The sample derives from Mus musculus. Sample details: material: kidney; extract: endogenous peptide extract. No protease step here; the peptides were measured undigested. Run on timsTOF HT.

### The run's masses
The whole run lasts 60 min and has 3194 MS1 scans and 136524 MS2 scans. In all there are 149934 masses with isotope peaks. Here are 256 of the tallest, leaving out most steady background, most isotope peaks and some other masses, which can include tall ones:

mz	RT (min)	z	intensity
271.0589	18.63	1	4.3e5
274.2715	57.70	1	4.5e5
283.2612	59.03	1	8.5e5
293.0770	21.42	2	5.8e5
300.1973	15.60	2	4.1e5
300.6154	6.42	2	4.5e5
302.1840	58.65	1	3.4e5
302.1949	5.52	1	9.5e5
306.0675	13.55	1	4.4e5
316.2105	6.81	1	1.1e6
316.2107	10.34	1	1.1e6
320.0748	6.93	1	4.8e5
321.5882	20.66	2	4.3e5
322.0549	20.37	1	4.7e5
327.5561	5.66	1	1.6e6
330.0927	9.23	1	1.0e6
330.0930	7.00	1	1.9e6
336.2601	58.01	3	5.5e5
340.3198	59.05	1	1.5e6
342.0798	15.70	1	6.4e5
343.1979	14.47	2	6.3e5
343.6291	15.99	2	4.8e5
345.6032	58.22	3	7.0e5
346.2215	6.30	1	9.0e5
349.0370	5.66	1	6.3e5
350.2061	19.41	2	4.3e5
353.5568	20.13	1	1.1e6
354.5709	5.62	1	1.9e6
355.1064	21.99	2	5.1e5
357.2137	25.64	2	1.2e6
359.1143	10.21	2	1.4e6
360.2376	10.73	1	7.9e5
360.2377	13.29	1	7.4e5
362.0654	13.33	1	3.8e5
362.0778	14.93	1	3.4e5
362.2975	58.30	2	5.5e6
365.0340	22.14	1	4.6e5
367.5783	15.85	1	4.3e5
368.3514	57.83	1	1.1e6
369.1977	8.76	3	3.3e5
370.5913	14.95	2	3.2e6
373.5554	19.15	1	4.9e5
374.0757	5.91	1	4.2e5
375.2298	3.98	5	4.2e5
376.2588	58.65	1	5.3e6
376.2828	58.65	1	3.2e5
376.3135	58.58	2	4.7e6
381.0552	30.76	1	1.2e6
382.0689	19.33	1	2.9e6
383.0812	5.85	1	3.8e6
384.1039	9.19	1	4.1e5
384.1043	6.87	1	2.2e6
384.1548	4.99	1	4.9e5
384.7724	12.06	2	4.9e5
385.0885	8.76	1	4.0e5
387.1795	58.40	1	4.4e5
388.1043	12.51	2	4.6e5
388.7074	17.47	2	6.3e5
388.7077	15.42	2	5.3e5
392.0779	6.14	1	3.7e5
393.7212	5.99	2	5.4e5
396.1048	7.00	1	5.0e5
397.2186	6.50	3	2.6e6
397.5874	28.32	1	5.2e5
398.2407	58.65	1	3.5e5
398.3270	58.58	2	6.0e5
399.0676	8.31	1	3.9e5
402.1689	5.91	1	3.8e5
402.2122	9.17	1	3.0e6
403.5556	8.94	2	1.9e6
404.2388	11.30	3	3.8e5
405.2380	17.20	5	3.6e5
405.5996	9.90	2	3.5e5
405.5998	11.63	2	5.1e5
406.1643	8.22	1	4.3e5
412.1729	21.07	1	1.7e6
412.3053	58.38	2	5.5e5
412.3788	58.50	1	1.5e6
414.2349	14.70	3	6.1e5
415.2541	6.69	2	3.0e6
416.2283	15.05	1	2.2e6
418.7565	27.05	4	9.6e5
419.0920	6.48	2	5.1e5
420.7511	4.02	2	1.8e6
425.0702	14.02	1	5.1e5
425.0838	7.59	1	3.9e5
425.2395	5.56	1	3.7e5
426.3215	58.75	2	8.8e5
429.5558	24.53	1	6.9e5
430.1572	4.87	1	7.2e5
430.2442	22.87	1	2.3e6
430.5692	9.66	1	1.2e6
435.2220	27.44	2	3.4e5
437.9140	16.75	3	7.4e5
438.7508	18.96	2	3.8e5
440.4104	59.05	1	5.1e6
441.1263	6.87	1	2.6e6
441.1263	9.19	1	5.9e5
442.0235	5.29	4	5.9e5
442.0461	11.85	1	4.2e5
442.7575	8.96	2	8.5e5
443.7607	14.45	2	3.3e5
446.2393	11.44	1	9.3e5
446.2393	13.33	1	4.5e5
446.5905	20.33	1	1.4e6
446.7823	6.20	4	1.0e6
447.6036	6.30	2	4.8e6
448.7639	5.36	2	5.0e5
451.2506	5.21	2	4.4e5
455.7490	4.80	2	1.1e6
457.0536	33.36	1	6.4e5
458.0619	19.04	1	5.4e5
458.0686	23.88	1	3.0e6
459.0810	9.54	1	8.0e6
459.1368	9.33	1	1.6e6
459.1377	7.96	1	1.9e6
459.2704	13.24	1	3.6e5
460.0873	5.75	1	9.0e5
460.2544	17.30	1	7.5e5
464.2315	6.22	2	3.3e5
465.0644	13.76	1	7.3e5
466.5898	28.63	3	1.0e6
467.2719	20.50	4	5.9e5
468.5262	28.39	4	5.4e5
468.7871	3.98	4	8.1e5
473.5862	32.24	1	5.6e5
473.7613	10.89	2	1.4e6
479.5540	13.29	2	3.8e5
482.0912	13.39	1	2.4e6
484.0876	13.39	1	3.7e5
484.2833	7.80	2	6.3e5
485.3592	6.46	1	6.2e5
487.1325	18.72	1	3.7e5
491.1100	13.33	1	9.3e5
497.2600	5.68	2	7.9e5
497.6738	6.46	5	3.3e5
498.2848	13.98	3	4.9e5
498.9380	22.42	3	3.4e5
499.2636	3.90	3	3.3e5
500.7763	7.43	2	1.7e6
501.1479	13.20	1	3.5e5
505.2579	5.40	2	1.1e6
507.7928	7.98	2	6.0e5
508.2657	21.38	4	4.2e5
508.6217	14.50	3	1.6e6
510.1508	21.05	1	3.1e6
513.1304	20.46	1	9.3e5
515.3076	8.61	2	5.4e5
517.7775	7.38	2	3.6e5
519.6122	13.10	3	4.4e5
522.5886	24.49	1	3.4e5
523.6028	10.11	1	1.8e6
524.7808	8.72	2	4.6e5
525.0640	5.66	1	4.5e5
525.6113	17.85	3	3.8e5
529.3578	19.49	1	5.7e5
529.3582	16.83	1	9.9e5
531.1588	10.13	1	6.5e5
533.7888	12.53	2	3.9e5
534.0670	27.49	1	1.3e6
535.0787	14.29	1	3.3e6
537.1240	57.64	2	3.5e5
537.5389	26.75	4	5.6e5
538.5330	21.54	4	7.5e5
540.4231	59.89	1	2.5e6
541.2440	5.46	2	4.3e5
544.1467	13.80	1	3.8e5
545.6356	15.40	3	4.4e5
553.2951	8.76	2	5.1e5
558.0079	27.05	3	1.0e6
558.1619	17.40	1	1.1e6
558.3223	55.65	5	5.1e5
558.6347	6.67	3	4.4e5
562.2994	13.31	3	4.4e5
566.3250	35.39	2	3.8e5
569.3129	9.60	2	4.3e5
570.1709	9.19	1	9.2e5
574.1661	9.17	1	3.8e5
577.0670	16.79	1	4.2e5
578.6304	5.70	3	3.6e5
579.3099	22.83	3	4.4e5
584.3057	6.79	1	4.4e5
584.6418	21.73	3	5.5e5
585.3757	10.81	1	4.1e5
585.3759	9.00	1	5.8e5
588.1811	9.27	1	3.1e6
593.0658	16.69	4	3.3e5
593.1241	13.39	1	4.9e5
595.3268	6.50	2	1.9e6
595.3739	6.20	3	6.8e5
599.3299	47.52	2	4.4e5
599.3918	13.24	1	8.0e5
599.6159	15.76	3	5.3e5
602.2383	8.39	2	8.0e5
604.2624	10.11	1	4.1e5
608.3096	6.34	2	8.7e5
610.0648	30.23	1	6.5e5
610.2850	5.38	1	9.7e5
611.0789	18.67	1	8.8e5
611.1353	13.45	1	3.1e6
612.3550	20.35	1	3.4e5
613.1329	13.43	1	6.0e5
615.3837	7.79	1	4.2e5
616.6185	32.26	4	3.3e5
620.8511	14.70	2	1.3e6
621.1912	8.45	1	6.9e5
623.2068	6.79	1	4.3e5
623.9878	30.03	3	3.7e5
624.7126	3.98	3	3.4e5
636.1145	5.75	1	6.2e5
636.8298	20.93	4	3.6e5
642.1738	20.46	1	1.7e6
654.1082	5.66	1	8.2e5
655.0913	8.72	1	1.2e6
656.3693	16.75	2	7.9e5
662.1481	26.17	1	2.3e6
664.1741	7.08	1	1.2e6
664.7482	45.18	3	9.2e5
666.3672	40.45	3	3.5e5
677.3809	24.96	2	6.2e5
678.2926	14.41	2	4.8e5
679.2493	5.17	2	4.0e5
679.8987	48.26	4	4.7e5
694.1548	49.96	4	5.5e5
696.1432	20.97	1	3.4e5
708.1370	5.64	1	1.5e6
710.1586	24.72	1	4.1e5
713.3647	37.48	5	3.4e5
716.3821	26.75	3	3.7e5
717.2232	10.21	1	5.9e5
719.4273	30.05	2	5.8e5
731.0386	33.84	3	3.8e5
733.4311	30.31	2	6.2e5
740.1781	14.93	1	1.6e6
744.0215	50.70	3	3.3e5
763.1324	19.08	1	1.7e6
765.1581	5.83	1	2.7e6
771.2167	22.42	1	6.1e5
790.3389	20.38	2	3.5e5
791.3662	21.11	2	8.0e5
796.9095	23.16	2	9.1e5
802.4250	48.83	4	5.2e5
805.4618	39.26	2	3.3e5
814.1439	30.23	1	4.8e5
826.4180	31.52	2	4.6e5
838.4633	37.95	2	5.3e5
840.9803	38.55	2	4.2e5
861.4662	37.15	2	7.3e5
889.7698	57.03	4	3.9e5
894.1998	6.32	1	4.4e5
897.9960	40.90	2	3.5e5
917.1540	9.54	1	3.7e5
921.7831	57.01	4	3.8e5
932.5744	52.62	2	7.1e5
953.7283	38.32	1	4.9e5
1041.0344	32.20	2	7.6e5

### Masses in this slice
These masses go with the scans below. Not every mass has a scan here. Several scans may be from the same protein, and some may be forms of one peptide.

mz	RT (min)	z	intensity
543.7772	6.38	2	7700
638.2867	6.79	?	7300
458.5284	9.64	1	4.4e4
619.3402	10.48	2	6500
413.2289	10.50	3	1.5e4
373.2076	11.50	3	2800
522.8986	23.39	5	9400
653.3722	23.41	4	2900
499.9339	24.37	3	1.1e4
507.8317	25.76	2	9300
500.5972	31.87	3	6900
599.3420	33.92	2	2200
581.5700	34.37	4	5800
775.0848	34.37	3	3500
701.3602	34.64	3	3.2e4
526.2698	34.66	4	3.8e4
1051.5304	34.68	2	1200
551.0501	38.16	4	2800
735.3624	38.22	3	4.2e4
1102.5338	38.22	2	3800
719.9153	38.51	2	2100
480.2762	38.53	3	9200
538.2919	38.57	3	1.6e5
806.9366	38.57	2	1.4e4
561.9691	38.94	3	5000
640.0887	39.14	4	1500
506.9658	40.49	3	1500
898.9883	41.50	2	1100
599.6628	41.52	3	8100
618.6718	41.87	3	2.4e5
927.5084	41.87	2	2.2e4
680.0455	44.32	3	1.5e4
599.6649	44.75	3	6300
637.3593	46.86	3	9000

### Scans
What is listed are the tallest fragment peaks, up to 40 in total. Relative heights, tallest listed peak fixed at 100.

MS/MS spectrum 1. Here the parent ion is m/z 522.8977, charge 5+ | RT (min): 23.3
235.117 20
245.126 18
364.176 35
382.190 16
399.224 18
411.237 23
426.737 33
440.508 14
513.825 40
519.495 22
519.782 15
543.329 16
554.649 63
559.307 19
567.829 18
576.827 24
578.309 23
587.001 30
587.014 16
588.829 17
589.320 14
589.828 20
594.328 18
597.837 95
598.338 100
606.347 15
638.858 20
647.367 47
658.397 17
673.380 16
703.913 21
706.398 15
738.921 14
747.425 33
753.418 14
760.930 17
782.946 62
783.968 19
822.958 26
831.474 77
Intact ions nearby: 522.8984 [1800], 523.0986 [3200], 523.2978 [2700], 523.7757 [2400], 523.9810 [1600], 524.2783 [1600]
Peak labels:
m/z 597.837: y9²⁺
m/z 647.367: y10²⁺ +V
m/z 703.913: y11²⁺ +I
m/z 747.425: y12²⁺ +S
m/z 782.946: y13²⁺ +A
m/z 831.474: y14²⁺ +P
m/z 554.649: y14³⁺
m/z 587.001: y15³⁺ +P
m/z 235.117: b2 +HP
m/z 382.190: b3 +F
m/z 426.737: b8²⁺
m/z 559.307: b11²⁺ +PPA
m/z 588.829: y9-H2O²⁺
m/z 589.320: y9-NH3²⁺
m/z 638.858: y10-NH3²⁺
m/z 738.921: y12-NH3²⁺
m/z 822.958: y14-NH3²⁺
m/z 364.176: b3-H2O
m/z 578.309: b5-H2O
m/z 706.398: b6-H2O
m/z 519.495: p-NH3⁵⁺
m/z 245.126: internal PF
m/z 598.338: y9²⁺ iso1
Putative peptide: HPFLTKAGPPASIVPLMRQHRTR
How sure: strong, 90%

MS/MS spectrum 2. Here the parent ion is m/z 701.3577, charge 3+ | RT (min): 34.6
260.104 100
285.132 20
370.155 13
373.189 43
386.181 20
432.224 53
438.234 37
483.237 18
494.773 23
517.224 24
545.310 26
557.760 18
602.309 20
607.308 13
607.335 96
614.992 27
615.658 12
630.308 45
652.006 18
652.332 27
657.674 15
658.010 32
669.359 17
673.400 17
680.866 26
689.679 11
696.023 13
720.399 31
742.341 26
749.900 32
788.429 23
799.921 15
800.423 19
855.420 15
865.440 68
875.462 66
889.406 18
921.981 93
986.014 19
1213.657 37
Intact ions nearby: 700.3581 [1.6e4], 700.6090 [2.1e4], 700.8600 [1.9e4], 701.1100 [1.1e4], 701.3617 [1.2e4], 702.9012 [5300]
Peak labels:
m/z 432.224: y3 +YIH
m/z 545.310: y4 +I
m/z 673.400: y5 +K
m/z 788.429: y6 +D
m/z 875.462: y7 +S
m/z 438.234: y7²⁺
m/z 494.773: y8²⁺ +I
m/z 1213.657: y11 +PGA
m/z 607.335: y11²⁺
m/z 680.866: y12²⁺ +F
m/z 799.921: y14²⁺ +TH
m/z 865.440: y15²⁺ +M
m/z 921.981: y16²⁺ +I
m/z 614.992: y16³⁺
m/z 986.014: y17²⁺ +Q
m/z 657.674: y17³⁺
m/z 260.104: b2 +MQ
m/z 373.189: b3 +I
m/z 742.341: b6 +MTH
m/z 889.406: b7 +F
m/z 557.760: b10²⁺ +PGA
m/z 370.155: internal MTH
m/z 386.181: internal THF
m/z 483.237: internal IMTH
m/z 517.224: internal MTHF
m/z 658.010: y17³⁺ iso1
m/z 800.423: y14²⁺ iso1
Putative peptide: MQIMTHFPGAISDKIYIH
How sure: very strong, 99%

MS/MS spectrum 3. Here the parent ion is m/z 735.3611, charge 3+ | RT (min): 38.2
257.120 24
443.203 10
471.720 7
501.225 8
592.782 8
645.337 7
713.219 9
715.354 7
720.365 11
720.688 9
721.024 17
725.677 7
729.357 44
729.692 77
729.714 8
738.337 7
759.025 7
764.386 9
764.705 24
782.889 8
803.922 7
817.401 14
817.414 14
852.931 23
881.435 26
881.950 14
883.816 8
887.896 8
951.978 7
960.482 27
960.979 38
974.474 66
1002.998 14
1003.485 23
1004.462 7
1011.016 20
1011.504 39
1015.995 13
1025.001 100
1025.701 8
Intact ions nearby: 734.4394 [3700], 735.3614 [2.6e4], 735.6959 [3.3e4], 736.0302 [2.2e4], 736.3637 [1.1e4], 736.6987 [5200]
Peak labels:
m/z 257.120: y2 +TH
m/z 443.203: y3 +W
m/z 817.414: b15²⁺
m/z 852.931: b16²⁺ +A
m/z 881.435: b17²⁺ +G
m/z 974.474: b18²⁺ +W
m/z 1025.001: b19²⁺ +T
m/z 1015.995: b19-H2O²⁺
m/z 729.357: p-H2O³⁺
m/z 729.692: p-NH3³⁺
Putative peptide: [Acetyl]-SSSSSWRRAATVMLAAGWTH
How sure: strong, 90%

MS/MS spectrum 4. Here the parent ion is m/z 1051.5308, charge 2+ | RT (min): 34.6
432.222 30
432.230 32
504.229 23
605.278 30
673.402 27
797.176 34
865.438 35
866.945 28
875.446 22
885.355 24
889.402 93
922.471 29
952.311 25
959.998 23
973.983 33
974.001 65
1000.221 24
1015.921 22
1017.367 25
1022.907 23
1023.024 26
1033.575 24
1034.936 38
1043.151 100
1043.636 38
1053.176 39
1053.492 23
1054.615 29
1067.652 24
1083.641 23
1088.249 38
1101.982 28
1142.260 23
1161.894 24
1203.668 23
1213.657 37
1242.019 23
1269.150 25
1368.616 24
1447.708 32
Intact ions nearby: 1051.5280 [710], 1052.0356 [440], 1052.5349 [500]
The same neutral mass as scan 2, in a different charge state and at about the same time. The peaks in common include scan 2's b7, y3, y5, y11 and y15²⁺.
Peak labels:
m/z 432.222: y3 +YIH
m/z 673.402: y5 +KI
m/z 1213.657: y11
m/z 865.438: y15²⁺
m/z 504.229: b4
m/z 605.278: b5 +T
m/z 889.402: b7 +HF
m/z 974.001: b17²⁺
Putative peptide: MQIMTHFPGAISDKIYIH
How sure: strong, 90%

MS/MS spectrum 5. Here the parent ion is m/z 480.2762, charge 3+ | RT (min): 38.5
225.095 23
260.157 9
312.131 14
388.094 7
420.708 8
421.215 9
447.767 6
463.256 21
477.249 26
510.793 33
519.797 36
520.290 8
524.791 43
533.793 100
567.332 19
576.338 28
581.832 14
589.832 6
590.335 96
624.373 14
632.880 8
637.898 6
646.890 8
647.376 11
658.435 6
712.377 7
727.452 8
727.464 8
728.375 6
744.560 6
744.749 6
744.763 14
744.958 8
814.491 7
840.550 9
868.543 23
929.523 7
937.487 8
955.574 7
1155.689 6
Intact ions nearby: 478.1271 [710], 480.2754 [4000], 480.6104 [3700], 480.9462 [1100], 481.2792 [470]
Peak labels:
m/z 260.157: y2 +LQ
m/z 225.095: b2 +HS
m/z 312.131: b3 +S
m/z 420.708: b8²⁺
m/z 477.249: b9²⁺ +L
m/z 533.793: b10²⁺ +L
m/z 590.335: b11²⁺ +L
m/z 646.890: b12²⁺ +L
m/z 524.791: b10-H2O²⁺
m/z 581.832: b11-NH3²⁺
Putative peptide: HSSPAGFRLLLLQ
How sure: very strong, 99%

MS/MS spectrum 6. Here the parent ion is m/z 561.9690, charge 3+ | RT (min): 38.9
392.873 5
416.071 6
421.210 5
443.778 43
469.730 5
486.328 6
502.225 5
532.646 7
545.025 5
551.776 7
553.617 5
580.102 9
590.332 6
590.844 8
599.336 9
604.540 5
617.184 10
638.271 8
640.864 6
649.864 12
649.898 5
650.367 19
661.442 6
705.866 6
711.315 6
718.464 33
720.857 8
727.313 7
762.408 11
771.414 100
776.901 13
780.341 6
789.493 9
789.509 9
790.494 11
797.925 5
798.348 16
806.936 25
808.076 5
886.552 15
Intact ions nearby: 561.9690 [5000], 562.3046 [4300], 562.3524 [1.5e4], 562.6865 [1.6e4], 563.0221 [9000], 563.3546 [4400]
Peak labels:
m/z 661.442: y5
m/z 718.464: y6 +G
m/z 789.493: y7 +A
m/z 886.552: y8 +P
m/z 443.778: y8²⁺
m/z 599.336: y11²⁺ +HSS
m/z 649.864: y12²⁺ +T
m/z 771.414: y14²⁺ +GW
m/z 806.936: y15²⁺ +A
m/z 711.315: b7
m/z 798.348: b8 +S
m/z 776.901: b15²⁺
m/z 590.332: y11-H2O²⁺
m/z 640.864: y12-H2O²⁺
m/z 762.408: y14-H2O²⁺
m/z 797.925: y15-H2O²⁺
m/z 780.341: b8-H2O
m/z 650.367: y12²⁺ iso1
Putative peptide: AAGWTHSSPAGFRLLL
How sure: very strong, 99%

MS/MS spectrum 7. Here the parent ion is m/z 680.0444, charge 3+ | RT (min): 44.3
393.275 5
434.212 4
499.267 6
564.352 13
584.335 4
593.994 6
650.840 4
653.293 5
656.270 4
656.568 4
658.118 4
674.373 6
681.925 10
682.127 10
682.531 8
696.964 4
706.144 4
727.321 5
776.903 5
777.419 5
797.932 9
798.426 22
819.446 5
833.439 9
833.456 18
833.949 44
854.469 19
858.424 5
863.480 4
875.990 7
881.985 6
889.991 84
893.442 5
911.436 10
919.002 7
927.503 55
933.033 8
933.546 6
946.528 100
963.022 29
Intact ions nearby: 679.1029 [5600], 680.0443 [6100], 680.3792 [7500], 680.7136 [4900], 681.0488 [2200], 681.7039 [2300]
Compared with scan 5, the neutral mass is about 599.30 Da heavier. Shifted by that mass, divided by the ion's charge: that scan's b3 to 911.436 (b9 here), b9²⁺ to 776.903 (b15²⁺ here), b10²⁺ to 833.439 (b16²⁺ here), b11²⁺ to 889.991 (b17²⁺ here), b12²⁺ to 946.528 (b18²⁺ here).
Peak labels:
m/z 564.352: y10²⁺
m/z 863.480: y15²⁺
m/z 927.503: y17²⁺ +AG
m/z 963.022: y18²⁺ +A
m/z 499.267: b5
m/z 911.436: b9
m/z 776.903: b15²⁺
m/z 833.439: b16²⁺ +L
m/z 889.991: b17²⁺ +L
m/z 946.528: b18²⁺ +L
m/z 854.469: y15-H2O²⁺
m/z 919.002: y17-NH3²⁺
m/z 674.373: p-NH3³⁺
Putative peptide: LAAGWTHSSPAGFRLLLLQ
How sure: very strong, 99%

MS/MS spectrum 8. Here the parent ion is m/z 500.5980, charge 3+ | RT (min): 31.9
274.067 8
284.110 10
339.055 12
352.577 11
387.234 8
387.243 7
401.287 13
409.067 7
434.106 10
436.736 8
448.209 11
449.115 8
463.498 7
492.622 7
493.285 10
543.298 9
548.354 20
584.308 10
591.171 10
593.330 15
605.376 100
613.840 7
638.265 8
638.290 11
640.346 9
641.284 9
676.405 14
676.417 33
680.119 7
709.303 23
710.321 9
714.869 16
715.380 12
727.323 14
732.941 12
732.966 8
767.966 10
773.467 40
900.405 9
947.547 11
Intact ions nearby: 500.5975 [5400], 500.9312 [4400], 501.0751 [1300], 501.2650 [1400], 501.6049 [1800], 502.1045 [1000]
Peak labels:
m/z 401.287: y3 +RLL
m/z 548.354: y4 +F
m/z 605.376: y5 +G
m/z 676.417: y6 +A
m/z 773.467: y7 +P
m/z 387.234: y7²⁺
m/z 947.547: y9 +SS
m/z 593.330: y11²⁺ +TH
m/z 714.869: y13²⁺ +GW
m/z 727.323: b7
m/z 448.209: b9²⁺ +PA
m/z 584.308: y11-H2O²⁺
m/z 709.303: b7-H2O
Putative peptide: AGWTHSSPAGFRLL
How sure: very strong, 99%

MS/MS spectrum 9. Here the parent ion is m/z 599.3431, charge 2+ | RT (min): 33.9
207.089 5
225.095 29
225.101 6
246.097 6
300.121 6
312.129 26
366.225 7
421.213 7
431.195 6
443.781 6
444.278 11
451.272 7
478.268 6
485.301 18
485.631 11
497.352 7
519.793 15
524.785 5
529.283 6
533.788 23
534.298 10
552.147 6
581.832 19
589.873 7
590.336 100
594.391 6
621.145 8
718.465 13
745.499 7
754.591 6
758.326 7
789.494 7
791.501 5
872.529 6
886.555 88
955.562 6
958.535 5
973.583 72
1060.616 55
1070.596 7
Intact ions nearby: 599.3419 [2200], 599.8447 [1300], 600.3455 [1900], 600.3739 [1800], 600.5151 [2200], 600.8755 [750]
Against scan 5, this peptide measures about 241.14 Da lighter. The peaks in common include scan 5's b2, b3 and b10²⁺.
Peak labels:
m/z 718.465: y6
m/z 789.494: y7 +A
m/z 886.555: y8 +P
m/z 443.781: y8²⁺
m/z 973.583: y9 +S
m/z 1060.616: y10 +S
m/z 225.095: b2 +HS
m/z 312.129: b3 +S
m/z 533.788: b10²⁺
m/z 497.352: y4-NH3
m/z 955.562: y9-H2O
m/z 207.089: b2-H2O
m/z 524.785: b10-H2O²⁺
m/z 590.336: p-H2O²⁺
Putative peptide: HSSPAGFRLLL
How sure: very strong, 99%

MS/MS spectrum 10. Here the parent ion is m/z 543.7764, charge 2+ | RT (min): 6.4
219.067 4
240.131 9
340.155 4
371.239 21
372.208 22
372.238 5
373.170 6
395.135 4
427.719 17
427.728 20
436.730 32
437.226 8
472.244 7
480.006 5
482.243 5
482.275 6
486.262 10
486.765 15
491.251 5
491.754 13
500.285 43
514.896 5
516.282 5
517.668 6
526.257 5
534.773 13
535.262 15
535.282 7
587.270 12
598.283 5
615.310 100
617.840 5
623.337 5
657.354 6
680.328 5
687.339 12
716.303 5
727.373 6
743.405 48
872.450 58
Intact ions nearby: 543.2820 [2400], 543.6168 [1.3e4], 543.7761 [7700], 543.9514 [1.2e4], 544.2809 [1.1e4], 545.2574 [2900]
Peak labels:
m/z 371.239: y3 +PVR
m/z 500.285: y4 +E
m/z 615.310: y5 +D
m/z 743.405: y6 +K
m/z 372.208: y6²⁺
m/z 872.450: y7 +E
m/z 436.730: y7²⁺
m/z 486.262: y8²⁺ +V
m/z 472.244: b4
m/z 587.270: b5 +D
m/z 716.303: b6 +E
m/z 482.275: y4-H2O
m/z 598.283: y5-NH3
m/z 427.719: y7-H2O²⁺
m/z 534.773: p-H2O²⁺
m/z 535.262: p-NH3²⁺
m/z 373.170: internal EKD
Putative peptide: DVEKDEPVR
How sure: very strong, 99%

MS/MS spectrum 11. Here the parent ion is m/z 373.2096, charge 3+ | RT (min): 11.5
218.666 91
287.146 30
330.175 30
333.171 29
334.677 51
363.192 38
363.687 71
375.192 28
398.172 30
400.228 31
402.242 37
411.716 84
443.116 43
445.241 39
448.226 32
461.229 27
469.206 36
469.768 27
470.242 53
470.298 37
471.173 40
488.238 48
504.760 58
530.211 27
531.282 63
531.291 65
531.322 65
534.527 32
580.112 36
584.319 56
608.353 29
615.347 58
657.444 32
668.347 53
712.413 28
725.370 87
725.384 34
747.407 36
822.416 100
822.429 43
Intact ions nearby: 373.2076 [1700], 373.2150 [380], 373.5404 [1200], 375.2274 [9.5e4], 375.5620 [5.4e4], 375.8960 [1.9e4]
Peak labels:
m/z 402.242: y4
m/z 531.291: y5 +E
m/z 668.347: y6 +H
m/z 334.677: y6²⁺
m/z 725.370: y7 +G
m/z 363.192: y7²⁺
m/z 822.416: y8 +P
m/z 411.716: y8²⁺
Putative peptide: VPVPGHEGRIG
How sure: strong, 95%

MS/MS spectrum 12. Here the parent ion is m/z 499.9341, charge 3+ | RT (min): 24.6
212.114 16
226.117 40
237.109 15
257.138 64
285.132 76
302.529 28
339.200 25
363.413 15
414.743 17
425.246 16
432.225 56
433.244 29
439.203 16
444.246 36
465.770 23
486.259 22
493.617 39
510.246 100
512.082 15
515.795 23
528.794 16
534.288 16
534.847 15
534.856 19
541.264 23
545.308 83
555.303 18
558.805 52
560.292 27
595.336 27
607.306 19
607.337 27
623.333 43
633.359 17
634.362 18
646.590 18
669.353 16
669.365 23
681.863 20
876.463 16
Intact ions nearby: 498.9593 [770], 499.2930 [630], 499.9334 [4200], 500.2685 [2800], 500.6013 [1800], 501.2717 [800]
Against scan 2, the neutral mass is about 604.27 Da lighter. Recurring here: scan 2's y3, y4 and y11²⁺. Shifted by that mass: that scan's b7 to 285.132 (b2 here).
Peak labels:
m/z 432.225: y3 +YIH
m/z 545.308: y4 +I
m/z 558.805: y10²⁺
m/z 607.337: y11²⁺ +P
m/z 285.132: b2 +HF
m/z 439.203: b4 +PG
m/z 510.246: b5 +A
m/z 623.333: b6 +I
m/z 486.259: y8-NH3²⁺
m/z 257.138: a2
m/z 595.336: a6
m/z 226.117: internal PGA
m/z 339.200: internal PGAI
m/z 444.246: internal ISDK
m/z 541.264: internal PGAISD
Putative peptide: HFPGAISDKIYIH
How sure: very strong, 99%

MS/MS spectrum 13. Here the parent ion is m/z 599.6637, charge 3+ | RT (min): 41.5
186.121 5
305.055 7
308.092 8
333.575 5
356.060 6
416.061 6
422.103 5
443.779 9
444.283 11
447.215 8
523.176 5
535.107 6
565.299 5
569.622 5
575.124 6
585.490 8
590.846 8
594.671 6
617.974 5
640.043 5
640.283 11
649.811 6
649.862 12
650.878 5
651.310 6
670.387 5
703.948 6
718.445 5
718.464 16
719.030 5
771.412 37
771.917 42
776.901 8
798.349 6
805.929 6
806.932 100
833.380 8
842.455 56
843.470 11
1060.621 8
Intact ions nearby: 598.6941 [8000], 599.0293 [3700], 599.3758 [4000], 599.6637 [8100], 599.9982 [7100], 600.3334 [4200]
Relative to scan 6, the neutral mass is about 113.08 Da heavier. The peaks in common include scan 6's y6, y8²⁺, y12²⁺, y14²⁺ and y15²⁺.
Peak labels:
m/z 718.464: y6
m/z 443.779: y8²⁺ +PA
m/z 1060.621: y10 +SS
m/z 649.862: y12²⁺ +TH
m/z 771.412: y14²⁺ +GW
m/z 806.932: y15²⁺ +A
m/z 842.455: y16²⁺ +A
m/z 776.901: b15²⁺
m/z 447.215: b9-H2O²⁺
m/z 771.917: y14²⁺ iso1
Putative peptide: LAAGWTHSSPAGFRLLL
How sure: very strong, 99%

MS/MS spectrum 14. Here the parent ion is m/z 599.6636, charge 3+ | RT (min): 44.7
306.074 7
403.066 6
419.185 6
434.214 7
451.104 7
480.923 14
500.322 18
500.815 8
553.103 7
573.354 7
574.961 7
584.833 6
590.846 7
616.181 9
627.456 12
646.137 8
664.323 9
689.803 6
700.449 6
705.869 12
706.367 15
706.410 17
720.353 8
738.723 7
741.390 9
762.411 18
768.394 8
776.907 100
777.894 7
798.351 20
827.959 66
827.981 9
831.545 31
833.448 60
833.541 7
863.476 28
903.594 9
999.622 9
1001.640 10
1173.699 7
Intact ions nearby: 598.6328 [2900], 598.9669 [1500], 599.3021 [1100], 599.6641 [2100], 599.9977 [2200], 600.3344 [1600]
Against scan 6, the neutral mass is about 113.08 Da heavier. Shared peaks include scan 6's b8 and b15²⁺. Moved by the same mass, divided by the ion's charge: scan 6's y6 to 831.545 (y7 here), y8²⁺ to 500.322 (y9²⁺ here), y12²⁺ to 706.410 (y13²⁺ here), y14²⁺ to 827.959 (y15²⁺ here), y15²⁺ to 863.476 (y16²⁺ here).
Peak labels:
m/z 627.456: y5
m/z 831.545: y7 +GF
m/z 500.322: y9²⁺ +PA
m/z 1173.699: y11 +SS
m/z 706.410: y13²⁺ +TH
m/z 827.959: y15²⁺ +GW
m/z 863.476: y16²⁺ +A
m/z 798.351: b8
m/z 776.907: b15²⁺
m/z 833.448: b16²⁺ +L
m/z 768.394: b15-NH3²⁺
Putative peptide: AAGWTHSSPAGFRLLLL
How sure: very strong, 99%

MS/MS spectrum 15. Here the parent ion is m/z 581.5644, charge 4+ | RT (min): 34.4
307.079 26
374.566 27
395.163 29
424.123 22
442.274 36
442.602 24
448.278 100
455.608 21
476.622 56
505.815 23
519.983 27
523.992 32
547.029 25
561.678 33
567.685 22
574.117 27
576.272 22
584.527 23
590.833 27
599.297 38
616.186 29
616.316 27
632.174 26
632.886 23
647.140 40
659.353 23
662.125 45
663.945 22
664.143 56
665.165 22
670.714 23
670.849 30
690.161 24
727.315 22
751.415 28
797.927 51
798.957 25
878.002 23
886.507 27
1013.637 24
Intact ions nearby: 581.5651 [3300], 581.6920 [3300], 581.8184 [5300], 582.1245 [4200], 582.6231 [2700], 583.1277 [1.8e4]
Peak labels:
m/z 616.316: y5
m/z 727.315: b7
m/z 797.927: b15²⁺
Putative peptide: AGWTHSSPAGFRLLLLQRAQN
How sure: weak, 60%

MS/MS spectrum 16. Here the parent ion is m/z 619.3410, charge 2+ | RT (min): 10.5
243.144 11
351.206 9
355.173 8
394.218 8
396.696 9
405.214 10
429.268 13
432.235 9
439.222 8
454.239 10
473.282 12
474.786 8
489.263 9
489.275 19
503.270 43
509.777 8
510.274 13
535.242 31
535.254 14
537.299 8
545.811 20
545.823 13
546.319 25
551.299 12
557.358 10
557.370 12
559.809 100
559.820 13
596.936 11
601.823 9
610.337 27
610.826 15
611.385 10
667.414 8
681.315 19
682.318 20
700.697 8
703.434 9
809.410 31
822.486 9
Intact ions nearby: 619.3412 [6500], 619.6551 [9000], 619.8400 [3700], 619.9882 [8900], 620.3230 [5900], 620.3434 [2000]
Peak labels:
m/z 429.268: y4
m/z 557.370: y5 +K
m/z 822.486: y7 +HQ
m/z 681.315: b5
m/z 809.410: b6 +K
m/z 405.214: b6²⁺
m/z 503.270: b8²⁺ +PV
m/z 559.809: b9²⁺ +L
m/z 667.414: y6-H2O
m/z 535.242: b4-H2O
m/z 396.696: b6-NH3²⁺
m/z 551.299: b9-NH3²⁺
m/z 610.337: p-H2O²⁺
m/z 610.826: p-NH3²⁺
m/z 243.144: internal NK
m/z 394.218: internal KHQ
Putative peptide: [Acetyl]-MNKHQKPVLT
How sure: very strong, 99%

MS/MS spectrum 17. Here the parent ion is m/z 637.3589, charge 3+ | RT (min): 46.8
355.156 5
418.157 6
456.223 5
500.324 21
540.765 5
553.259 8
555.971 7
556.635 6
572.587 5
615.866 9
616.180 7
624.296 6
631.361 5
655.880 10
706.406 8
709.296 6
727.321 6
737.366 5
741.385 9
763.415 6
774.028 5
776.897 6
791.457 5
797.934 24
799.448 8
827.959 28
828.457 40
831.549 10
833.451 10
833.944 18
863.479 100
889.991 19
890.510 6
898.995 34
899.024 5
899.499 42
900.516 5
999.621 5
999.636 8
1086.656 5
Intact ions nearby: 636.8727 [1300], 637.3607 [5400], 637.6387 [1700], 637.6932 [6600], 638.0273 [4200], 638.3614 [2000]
Relative to scan 13, this peptide measures about 113.09 Da heavier. Shared peaks include that scan's b15²⁺. Moved by the same mass, divided by the ion's charge: scan 13's y6 to 831.549 (y7 here), y8²⁺ to 500.324 (y9²⁺ here), y12²⁺ to 706.406 (y13²⁺ here), y14²⁺ to 827.959 (y15²⁺ here), y15²⁺ to 863.479 (y16²⁺ here).
Peak labels:
m/z 831.549: y7
m/z 999.636: y9 +PA
m/z 500.324: y9²⁺
m/z 1086.656: y10 +S
m/z 655.880: y12²⁺ +HS
m/z 706.406: y13²⁺ +T
m/z 799.448: y14²⁺ +W
m/z 827.959: y15²⁺ +G
m/z 863.479: y16²⁺ +A
m/z 898.995: y17²⁺ +A
m/z 737.366: b7
m/z 456.223: b9²⁺ +SS
m/z 776.897: b15²⁺
m/z 833.451: b16²⁺ +L
m/z 889.991: b17²⁺ +L
m/z 631.361: p-H2O³⁺
m/z 828.457: y15²⁺ iso1
m/z 899.499: y17²⁺ iso1
Putative peptide: LAAGWTHSSPAGFRLLLL
How sure: very strong, 99%

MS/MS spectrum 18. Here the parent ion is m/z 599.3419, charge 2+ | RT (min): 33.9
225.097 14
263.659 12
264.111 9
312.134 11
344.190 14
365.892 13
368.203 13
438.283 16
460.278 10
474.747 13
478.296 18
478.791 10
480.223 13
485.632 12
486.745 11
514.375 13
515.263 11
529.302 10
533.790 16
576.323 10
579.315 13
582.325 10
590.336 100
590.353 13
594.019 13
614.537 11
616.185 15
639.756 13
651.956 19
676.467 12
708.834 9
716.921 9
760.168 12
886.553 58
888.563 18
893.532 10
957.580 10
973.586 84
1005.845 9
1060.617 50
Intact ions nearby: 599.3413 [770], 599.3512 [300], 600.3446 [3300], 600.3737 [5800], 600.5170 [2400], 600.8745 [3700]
The same precursor as scan 9 and at about the same time. The peaks in common include scan 9's b2, b3, b10²⁺, y8, y9 and y10.
Peak labels:
m/z 514.375: y4
m/z 886.553: y8
m/z 973.586: y9 +S
m/z 1060.617: y10 +S
m/z 225.097: b2 +HS
m/z 312.134: b3 +S
m/z 480.223: b5 +PA
m/z 533.790: b10²⁺
m/z 478.296: y9-H2O²⁺
m/z 478.791: y9-NH3²⁺
m/z 590.336: p-H2O²⁺
Putative peptide: HSSPAGFRLLL
How sure: very strong, 99%

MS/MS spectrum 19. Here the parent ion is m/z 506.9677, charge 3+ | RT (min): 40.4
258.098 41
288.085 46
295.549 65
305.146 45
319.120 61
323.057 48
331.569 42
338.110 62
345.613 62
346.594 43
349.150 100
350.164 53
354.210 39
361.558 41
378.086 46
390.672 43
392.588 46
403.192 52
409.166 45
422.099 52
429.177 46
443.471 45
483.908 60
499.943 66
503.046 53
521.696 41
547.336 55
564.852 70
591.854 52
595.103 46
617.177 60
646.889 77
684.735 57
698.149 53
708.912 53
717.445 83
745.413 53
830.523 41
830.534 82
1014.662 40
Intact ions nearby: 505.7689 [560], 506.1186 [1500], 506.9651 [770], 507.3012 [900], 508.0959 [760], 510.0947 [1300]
Peak labels:
m/z 717.445: y6
m/z 830.534: y7 +I
m/z 1014.662: y9 +AI
m/z 564.852: y10²⁺ +N
Putative peptide: NIYNAIIDKTLKL
How sure: strong, 90%

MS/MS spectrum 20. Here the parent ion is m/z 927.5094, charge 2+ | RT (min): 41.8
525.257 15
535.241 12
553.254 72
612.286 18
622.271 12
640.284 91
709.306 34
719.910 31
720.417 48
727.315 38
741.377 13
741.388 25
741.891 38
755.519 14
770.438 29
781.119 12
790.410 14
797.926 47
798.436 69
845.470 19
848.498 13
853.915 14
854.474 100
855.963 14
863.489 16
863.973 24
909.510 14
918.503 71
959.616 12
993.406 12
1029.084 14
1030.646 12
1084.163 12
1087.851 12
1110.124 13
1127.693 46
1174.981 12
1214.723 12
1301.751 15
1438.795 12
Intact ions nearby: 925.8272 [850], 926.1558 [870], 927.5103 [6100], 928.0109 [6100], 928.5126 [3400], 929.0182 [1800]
Compared with scan 7, the neutral mass is about 184.11 Da lighter. Shared peaks include scan 7's y15²⁺. Shifted by that mass, divided by the ion's charge: that scan's b9 to 727.315 (b7 here), b16²⁺ to 741.388 (b14²⁺ here), b17²⁺ to 797.926 (b15²⁺ here), b18²⁺ to 854.474 (b16²⁺ here).
Peak labels:
m/z 755.519: y6
m/z 959.616: y8 +GF
m/z 1030.646: y9 +A
m/z 1127.693: y10 +P
m/z 1214.723: y11 +S
m/z 1301.751: y12 +S
m/z 1438.795: y13 +H
m/z 719.910: y13²⁺
m/z 770.438: y14²⁺ +T
m/z 863.489: y15²⁺ +W
m/z 553.254: b5
m/z 640.284: b6 +S
m/z 727.315: b7 +S
m/z 741.388: b14²⁺
m/z 797.926: b15²⁺ +L
m/z 854.474: b16²⁺ +L
m/z 535.241: b5-H2O
m/z 622.271: b6-H2O
m/z 709.306: b7-H2O
m/z 845.470: b16-H2O²⁺
m/z 525.257: a5
m/z 612.286: a6
m/z 918.503: p-H2O²⁺
m/z 720.417: y13²⁺ iso1
m/z 741.891: b14²⁺ iso1
Putative peptide: AGWTHSSPAGFRLLLLQ
How sure: very strong, 99%

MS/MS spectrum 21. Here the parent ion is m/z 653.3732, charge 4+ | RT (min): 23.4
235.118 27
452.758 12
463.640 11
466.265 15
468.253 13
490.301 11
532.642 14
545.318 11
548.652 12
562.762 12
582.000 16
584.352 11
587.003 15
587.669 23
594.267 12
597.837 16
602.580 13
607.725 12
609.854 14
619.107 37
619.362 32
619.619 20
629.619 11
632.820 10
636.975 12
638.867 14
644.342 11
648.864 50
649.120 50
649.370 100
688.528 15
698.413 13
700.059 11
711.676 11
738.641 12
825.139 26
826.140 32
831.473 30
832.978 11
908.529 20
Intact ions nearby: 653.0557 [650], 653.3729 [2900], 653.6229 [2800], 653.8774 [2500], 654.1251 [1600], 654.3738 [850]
The same neutral mass as scan 1, at another charge and at about the same time. Shared peaks include scan 1's b2, y9²⁺, y14²⁺ and y15³⁺.
Peak labels:
m/z 597.837: y9²⁺
m/z 831.473: y14²⁺
m/z 587.003: y15³⁺ +P
m/z 825.139: y22³⁺
m/z 619.107: y22⁴⁺
m/z 235.118: b2 +HP
m/z 466.265: b9-H2O²⁺
m/z 648.864: p-H2O⁴⁺
m/z 649.120: p-NH3⁴⁺
m/z 490.301: internal FLTK
m/z 619.362: y22⁴⁺ iso1
m/z 649.370: p-NH3⁴⁺ iso1
Putative peptide: HPFLTKAGPPASIVPLMRQHRTR
How sure: weak, 60%

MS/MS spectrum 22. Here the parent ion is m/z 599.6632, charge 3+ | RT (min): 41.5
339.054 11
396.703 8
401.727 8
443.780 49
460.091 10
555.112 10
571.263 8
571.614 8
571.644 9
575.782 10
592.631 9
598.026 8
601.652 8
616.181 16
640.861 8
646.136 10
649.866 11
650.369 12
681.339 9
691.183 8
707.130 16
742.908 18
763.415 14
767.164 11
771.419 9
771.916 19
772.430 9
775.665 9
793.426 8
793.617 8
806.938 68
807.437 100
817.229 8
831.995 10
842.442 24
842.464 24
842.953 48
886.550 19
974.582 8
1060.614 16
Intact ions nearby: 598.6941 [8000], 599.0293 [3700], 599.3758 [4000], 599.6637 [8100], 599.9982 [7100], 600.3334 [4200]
The same precursor as scan 13 and at about the same time. The peaks in common include that scan's y8²⁺, y10, y12²⁺, y14²⁺, y15²⁺ and y16²⁺.
Peak labels:
m/z 886.550: y8
m/z 443.780: y8²⁺
m/z 1060.614: y10 +SS
m/z 649.866: y12²⁺ +TH
m/z 742.908: y13²⁺ +W
m/z 771.419: y14²⁺ +G
m/z 806.938: y15²⁺ +A
m/z 842.442: y16²⁺ +A
m/z 640.861: y12-H2O²⁺
m/z 650.369: y12²⁺ iso1
m/z 807.437: y15²⁺ iso1
Putative peptide: LAAGWTHSSPAGFRLLL
How sure: strong, 90%

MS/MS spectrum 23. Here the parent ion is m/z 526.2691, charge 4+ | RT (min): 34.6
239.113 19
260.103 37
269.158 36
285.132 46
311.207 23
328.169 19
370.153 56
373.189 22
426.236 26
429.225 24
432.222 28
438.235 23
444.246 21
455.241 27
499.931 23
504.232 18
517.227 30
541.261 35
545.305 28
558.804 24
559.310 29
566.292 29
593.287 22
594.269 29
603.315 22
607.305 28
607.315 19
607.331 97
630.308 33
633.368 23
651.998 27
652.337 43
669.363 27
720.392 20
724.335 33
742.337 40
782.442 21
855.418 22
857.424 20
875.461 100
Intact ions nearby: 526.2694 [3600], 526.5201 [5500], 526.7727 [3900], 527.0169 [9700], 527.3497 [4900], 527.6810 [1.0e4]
The same neutral mass as scan 2, in a different charge state and at about the same time. The peaks in common include scan 2's b2, b3, b6, y3, y4, y7, y7²⁺ and y11²⁺.
Peak labels:
m/z 269.158: y2 +IH
m/z 432.222: y3 +Y
m/z 545.305: y4 +I
m/z 875.461: y7 +SDK
m/z 438.235: y7²⁺
m/z 558.804: y10²⁺ +GAI
m/z 607.331: y11²⁺ +P
m/z 499.931: y13³⁺ +HF
m/z 260.103: b2 +MQ
m/z 373.189: b3 +I
m/z 504.232: b4 +M
m/z 742.337: b6 +TH
m/z 429.225: y7-H2O²⁺
m/z 239.113: internal TH
m/z 285.132: internal HF
m/z 370.153: internal MTH
m/z 426.236: internal PGAIS
m/z 444.246: internal ISDK
m/z 541.261: internal PGAISD
m/z 559.310: y10²⁺ iso1
Putative peptide: MQIMTHFPGAISDKIYIH
How sure: very strong, 99%

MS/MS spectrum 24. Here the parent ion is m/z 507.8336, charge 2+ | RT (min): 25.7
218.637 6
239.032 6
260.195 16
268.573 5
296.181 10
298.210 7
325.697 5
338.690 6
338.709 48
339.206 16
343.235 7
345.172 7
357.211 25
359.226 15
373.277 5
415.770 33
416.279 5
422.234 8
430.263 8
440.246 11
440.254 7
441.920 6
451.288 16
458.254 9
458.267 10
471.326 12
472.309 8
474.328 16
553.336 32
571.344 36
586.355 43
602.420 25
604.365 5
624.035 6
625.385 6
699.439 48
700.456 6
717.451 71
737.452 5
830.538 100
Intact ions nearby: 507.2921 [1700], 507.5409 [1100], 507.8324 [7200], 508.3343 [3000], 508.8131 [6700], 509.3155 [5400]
Peak labels:
m/z 260.195: y2 +KL
m/z 373.277: y3 +L
m/z 474.328: y4 +T
m/z 602.420: y5 +K
m/z 717.451: y6 +D
m/z 359.226: y6²⁺
m/z 830.538: y7 +I
m/z 415.770: y7²⁺
m/z 472.309: y8²⁺ +I
m/z 298.210: b3 +AII
m/z 699.439: y6-H2O
m/z 737.452: b7-H2O
m/z 345.172: internal DKT
m/z 357.211: internal IDK
m/z 471.326: internal KTLK
Putative peptide: AIIDKTLKL
How sure: very strong, 99%

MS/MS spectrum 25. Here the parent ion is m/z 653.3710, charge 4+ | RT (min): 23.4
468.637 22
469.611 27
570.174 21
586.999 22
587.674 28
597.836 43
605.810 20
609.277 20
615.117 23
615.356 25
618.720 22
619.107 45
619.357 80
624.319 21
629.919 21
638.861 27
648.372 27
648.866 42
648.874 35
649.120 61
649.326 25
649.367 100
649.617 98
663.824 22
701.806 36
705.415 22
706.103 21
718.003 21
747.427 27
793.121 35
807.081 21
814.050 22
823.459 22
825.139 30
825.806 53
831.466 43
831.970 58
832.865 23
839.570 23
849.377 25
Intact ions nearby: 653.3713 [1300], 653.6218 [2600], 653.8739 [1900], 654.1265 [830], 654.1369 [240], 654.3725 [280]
The same neutral mass as scan 1, in a different charge state and at about the same time. Shared peaks include scan 1's y9²⁺, y12²⁺, y14²⁺ and y15³⁺.
Peak labels:
m/z 597.836: y9²⁺
m/z 469.611: y11³⁺ +IV
m/z 747.427: y12²⁺ +S
m/z 831.466: y14²⁺ +PA
m/z 586.999: y15³⁺ +P
m/z 825.139: y22³⁺
m/z 619.107: y22⁴⁺
m/z 638.861: y10-NH3²⁺
m/z 648.866: p-H2O⁴⁺
m/z 649.120: p-NH3⁴⁺
m/z 619.357: y22⁴⁺ iso1
m/z 649.367: p-NH3⁴⁺ iso1
m/z 649.617: p-NH3⁴⁺ iso2
m/z 831.970: y14²⁺ iso1
Putative peptide: HPFLTKAGPPASIVPLMRQHRTR
How sure: strong, 90%

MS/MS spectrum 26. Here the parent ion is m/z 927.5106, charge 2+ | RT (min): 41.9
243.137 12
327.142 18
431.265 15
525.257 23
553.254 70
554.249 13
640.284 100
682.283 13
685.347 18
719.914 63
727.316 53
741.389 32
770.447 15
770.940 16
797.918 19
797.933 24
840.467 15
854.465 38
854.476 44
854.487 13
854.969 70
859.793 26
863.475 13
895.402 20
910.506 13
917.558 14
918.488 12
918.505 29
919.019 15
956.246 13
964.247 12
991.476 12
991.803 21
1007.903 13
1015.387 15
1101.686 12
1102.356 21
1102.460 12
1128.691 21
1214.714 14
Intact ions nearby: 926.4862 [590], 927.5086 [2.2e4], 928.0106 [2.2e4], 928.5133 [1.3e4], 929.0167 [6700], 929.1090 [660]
Same precursor as scan 20 and at about the same time. The peaks in common include that scan's b7, b14²⁺, b15²⁺, b16²⁺, y11, y13²⁺, y14²⁺ and y15²⁺.
Peak labels:
m/z 1214.714: y11
m/z 719.914: y13²⁺ +HS
m/z 770.447: y14²⁺ +T
m/z 863.475: y15²⁺ +W
m/z 553.254: b5
m/z 640.284: b6 +S
m/z 727.316: b7 +S
m/z 895.402: b9 +PA
m/z 741.389: b14²⁺
m/z 797.933: b15²⁺ +L
m/z 854.465: b16²⁺ +L
m/z 243.137: y2-NH3
m/z 854.969: y15-NH3²⁺
m/z 525.257: a5
m/z 918.505: p-H2O²⁺
Putative peptide: AGWTHSSPAGFRLLLLQ
How sure: very strong, 99%

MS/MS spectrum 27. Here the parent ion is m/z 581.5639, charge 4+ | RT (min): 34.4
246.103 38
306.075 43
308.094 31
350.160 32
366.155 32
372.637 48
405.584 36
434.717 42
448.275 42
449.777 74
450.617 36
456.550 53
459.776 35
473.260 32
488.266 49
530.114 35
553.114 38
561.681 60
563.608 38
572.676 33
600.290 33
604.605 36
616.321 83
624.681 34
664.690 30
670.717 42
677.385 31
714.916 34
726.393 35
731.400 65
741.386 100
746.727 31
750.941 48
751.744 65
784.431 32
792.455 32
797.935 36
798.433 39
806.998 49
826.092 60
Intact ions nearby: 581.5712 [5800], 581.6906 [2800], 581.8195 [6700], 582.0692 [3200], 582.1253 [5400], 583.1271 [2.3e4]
Peak labels:
m/z 488.266: y4
m/z 616.321: y5 +Q
m/z 714.916: y12²⁺
m/z 741.386: b14²⁺
m/z 797.935: b15²⁺ +L
m/z 664.690: b18³⁺ +LQR
m/z 798.433: b15²⁺ iso1
Putative peptide: AGWTHSSPAGFRLLLLQRAQN
How sure: strong, 90%

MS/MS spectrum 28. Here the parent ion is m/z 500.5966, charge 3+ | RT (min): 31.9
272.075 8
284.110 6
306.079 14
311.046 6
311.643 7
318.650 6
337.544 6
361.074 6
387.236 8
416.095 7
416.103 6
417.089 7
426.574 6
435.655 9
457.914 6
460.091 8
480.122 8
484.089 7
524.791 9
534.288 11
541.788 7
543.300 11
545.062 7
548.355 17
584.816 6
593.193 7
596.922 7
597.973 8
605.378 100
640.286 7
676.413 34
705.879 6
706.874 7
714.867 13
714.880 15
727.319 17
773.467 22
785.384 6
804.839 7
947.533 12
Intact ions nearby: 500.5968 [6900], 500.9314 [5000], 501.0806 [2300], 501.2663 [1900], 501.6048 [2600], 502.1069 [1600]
Same precursor as scan 8 and at about the same time. Shared peaks include that scan's b7, y4, y5, y6, y7, y7²⁺, y9 and y13²⁺.
Peak labels:
m/z 548.355: y4
m/z 605.378: y5 +G
m/z 676.413: y6 +A
m/z 773.467: y7 +P
m/z 387.236: y7²⁺
m/z 947.533: y9 +SS
m/z 714.867: y13²⁺
m/z 640.286: b6
m/z 727.319: b7 +S
m/z 534.288: y10-NH3²⁺
m/z 584.816: y11-NH3²⁺
m/z 311.643: b6-H2O²⁺
Putative peptide: AGWTHSSPAGFRLL
How sure: very strong, 99%

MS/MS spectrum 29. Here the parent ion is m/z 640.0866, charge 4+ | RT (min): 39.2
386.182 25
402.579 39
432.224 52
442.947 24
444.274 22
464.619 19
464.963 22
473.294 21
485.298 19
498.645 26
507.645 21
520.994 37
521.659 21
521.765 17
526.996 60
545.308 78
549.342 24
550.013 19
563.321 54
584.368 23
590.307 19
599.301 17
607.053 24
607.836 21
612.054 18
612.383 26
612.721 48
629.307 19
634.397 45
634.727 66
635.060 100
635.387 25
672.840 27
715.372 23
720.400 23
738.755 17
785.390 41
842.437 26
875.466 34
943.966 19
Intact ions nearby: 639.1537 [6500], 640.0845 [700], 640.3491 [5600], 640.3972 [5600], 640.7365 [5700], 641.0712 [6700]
Compared with scan 2, this peptide measures about 455.27 Da heavier. Recurring here: that scan's y3, y4 and y7. Shifted by that mass, divided by the ion's charge: scan 2's b2 to 715.372 (b5 here), b10²⁺ to 785.390 (b13²⁺ here).
Peak labels:
m/z 432.224: y3 +YIH
m/z 545.308: y4 +I
m/z 875.466: y7 +SDK
m/z 715.372: b5
m/z 599.301: b9²⁺
m/z 672.840: b10²⁺ +F
m/z 785.390: b13²⁺ +PGA
m/z 521.765: b8-H2O²⁺
m/z 590.307: b9-H2O²⁺
m/z 386.182: internal THF
Putative peptide: WLRMQIMTHFPGAISDKIYIH
How sure: strong, 90%

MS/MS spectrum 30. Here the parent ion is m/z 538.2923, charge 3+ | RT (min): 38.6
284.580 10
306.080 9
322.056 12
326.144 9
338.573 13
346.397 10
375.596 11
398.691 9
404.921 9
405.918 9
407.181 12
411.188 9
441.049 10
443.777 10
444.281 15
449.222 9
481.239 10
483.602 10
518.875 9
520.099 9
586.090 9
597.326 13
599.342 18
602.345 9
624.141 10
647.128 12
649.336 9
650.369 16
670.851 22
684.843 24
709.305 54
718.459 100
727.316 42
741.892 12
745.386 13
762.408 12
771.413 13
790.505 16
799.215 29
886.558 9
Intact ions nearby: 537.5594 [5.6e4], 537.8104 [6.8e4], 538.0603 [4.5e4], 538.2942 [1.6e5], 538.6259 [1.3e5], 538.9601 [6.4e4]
Compared with scan 6, this peptide measures about 71.03 Da lighter. The peaks in common include scan 6's y6, y8, y8²⁺, y11²⁺ and y14²⁺. Moved by the same mass: scan 6's b8 to 727.316 (b7 here).
Peak labels:
m/z 718.459: y6
m/z 886.558: y8 +PA
m/z 443.777: y8²⁺
m/z 599.342: y11²⁺ +HSS
m/z 771.413: y14²⁺ +GWT
m/z 727.316: b7
m/z 684.843: b13²⁺
m/z 762.408: y14-H2O²⁺
m/z 709.305: b7-H2O
m/z 326.144: internal THS
Putative peptide: AGWTHSSPAGFRLLL
How sure: strong, 90%

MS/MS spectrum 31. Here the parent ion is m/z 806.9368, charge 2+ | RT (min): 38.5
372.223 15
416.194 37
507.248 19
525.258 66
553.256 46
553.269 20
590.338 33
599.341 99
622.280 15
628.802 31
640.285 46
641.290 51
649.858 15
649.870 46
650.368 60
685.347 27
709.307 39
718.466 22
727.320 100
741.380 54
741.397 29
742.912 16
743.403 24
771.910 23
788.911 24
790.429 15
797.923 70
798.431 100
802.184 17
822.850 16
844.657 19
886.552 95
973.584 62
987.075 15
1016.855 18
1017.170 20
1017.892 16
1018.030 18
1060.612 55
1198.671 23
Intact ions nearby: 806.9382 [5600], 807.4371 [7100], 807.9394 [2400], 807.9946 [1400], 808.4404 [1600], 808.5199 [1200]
Same neutral mass as scan 30, at another charge and at about the same time. Recurring here: scan 30's b7, y6, y8 and y11²⁺.
Peak labels:
m/z 718.466: y6
m/z 886.552: y8 +PA
m/z 973.584: y9 +S
m/z 1060.612: y10 +S
m/z 599.341: y11²⁺ +H
m/z 649.870: y12²⁺ +T
m/z 742.912: y13²⁺ +W
m/z 416.194: b4
m/z 553.256: b5 +H
m/z 640.285: b6 +S
m/z 727.320: b7 +S
m/z 741.380: b14²⁺
m/z 590.338: y11-H2O²⁺
m/z 622.280: b6-H2O
m/z 709.307: b7-H2O
m/z 525.258: a5
m/z 797.923: p-H2O²⁺
m/z 798.431: p-NH3²⁺
m/z 650.368: y12²⁺ iso1
Putative peptide: AGWTHSSPAGFRLLL
How sure: very strong, 99%

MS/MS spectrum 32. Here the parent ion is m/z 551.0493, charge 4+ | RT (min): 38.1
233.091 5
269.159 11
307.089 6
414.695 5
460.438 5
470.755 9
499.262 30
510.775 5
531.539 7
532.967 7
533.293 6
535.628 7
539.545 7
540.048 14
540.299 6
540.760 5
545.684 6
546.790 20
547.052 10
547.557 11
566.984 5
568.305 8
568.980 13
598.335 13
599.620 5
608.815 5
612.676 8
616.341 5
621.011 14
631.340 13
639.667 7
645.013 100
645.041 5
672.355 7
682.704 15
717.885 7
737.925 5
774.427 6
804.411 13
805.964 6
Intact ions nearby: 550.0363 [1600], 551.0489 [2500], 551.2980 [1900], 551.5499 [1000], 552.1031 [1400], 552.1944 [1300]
Peak labels:
m/z 269.159: y2 +IH
m/z 631.340: y10²⁺
m/z 568.305: y13³⁺ +VWR
m/z 499.262: b5
m/z 598.335: b6 +V
m/z 470.755: b8²⁺ +WR
m/z 608.815: b10²⁺ +EF
m/z 645.013: b16³⁺
m/z 682.704: b17³⁺ +I
m/z 546.790: p-NH3⁴⁺
Putative peptide: GLRGDVWREFIKRFGDIH
How sure: strong, 90%

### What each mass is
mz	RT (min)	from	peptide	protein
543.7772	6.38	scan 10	DVEKDEPVR	Slc27a2
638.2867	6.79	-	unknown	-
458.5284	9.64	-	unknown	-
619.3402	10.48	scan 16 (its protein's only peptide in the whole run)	[Acetyl]-MNKHQKPVLT	Bzw2 (rests on one peptide)
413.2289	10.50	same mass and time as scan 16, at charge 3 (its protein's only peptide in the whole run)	[Acetyl]-MNKHQKPVLT	Bzw2 (rests on one peptide)
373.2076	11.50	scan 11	VPVPGHEGRIG	Slc27a2
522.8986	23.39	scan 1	HPFLTKAGPPASIVPLMRQHRTR	Pak4
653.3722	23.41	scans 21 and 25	HPFLTKAGPPASIVPLMRQHRTR	Pak4
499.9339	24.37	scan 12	HFPGAISDKIYIH	Bdh1
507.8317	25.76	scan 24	AIIDKTLKL	Slc27a2
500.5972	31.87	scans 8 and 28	AGWTHSSPAGFRLL	Nudt19
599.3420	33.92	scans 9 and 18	HSSPAGFRLLL	Nudt19
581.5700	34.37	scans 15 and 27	AGWTHSSPAGFRLLLLQRAQN	Nudt19
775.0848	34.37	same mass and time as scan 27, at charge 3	AGWTHSSPAGFRLLLLQRAQN	Nudt19
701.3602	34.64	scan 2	MQIMTHFPGAISDKIYIH	Bdh1
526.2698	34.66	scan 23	MQIMTHFPGAISDKIYIH	Bdh1
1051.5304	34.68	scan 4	MQIMTHFPGAISDKIYIH	Bdh1
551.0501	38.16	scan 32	GLRGDVWREFIKRFGDIH	Slc27a2
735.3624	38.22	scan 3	[Acetyl]-SSSSSWRRAATVMLAAGWTH	Nudt19
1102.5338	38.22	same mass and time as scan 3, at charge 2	[Acetyl]-SSSSSWRRAATVMLAAGWTH	Nudt19
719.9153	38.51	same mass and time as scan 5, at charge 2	HSSPAGFRLLLLQ	Nudt19
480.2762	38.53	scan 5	HSSPAGFRLLLLQ	Nudt19
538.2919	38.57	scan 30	AGWTHSSPAGFRLLL	Nudt19
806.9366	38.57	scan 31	AGWTHSSPAGFRLLL	Nudt19
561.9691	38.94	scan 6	AAGWTHSSPAGFRLLL	Nudt19
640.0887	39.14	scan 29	WLRMQIMTHFPGAISDKIYIH	Bdh1
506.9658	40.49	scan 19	NIYNAIIDKTLKL	Slc27a2
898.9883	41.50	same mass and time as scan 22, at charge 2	LAAGWTHSSPAGFRLLL	Nudt19
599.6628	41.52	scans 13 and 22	LAAGWTHSSPAGFRLLL	Nudt19
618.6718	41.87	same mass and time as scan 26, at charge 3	AGWTHSSPAGFRLLLLQ	Nudt19
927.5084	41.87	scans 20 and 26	AGWTHSSPAGFRLLLLQ	Nudt19
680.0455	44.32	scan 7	LAAGWTHSSPAGFRLLLLQ	Nudt19
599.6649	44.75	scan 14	AAGWTHSSPAGFRLLLL	Nudt19
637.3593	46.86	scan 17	LAAGWTHSSPAGFRLLLL	Nudt19

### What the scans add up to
- Scans 2, 4, 12, 23 and 29: 3 peptides of D-beta-hydroxybutyrate dehydrogenase, mitochondrial (Bdh1, Q80XN0). These scans cover residues 323-343 of its 343 residues.
- Scans 3, 5, 6, 7, 8, 9, 13, 14, 17, 18, 20, 22, 26, 27, 28, 30 and 31: 12 peptides of Acyl-coenzyme A diphosphatase NUDT19 (Nudt19, P11930). These scans cover residues 2-37 of its 357 residues. Scan 15 may belong here too.
- Scans 10, 11, 19, 24 and 32: 5 peptides of Long-chain fatty acid transport protein 2 (Slc27a2, O35488). These scans cover residues 340-357, 400-408, 515-525 and 608-620 of its 620 residues.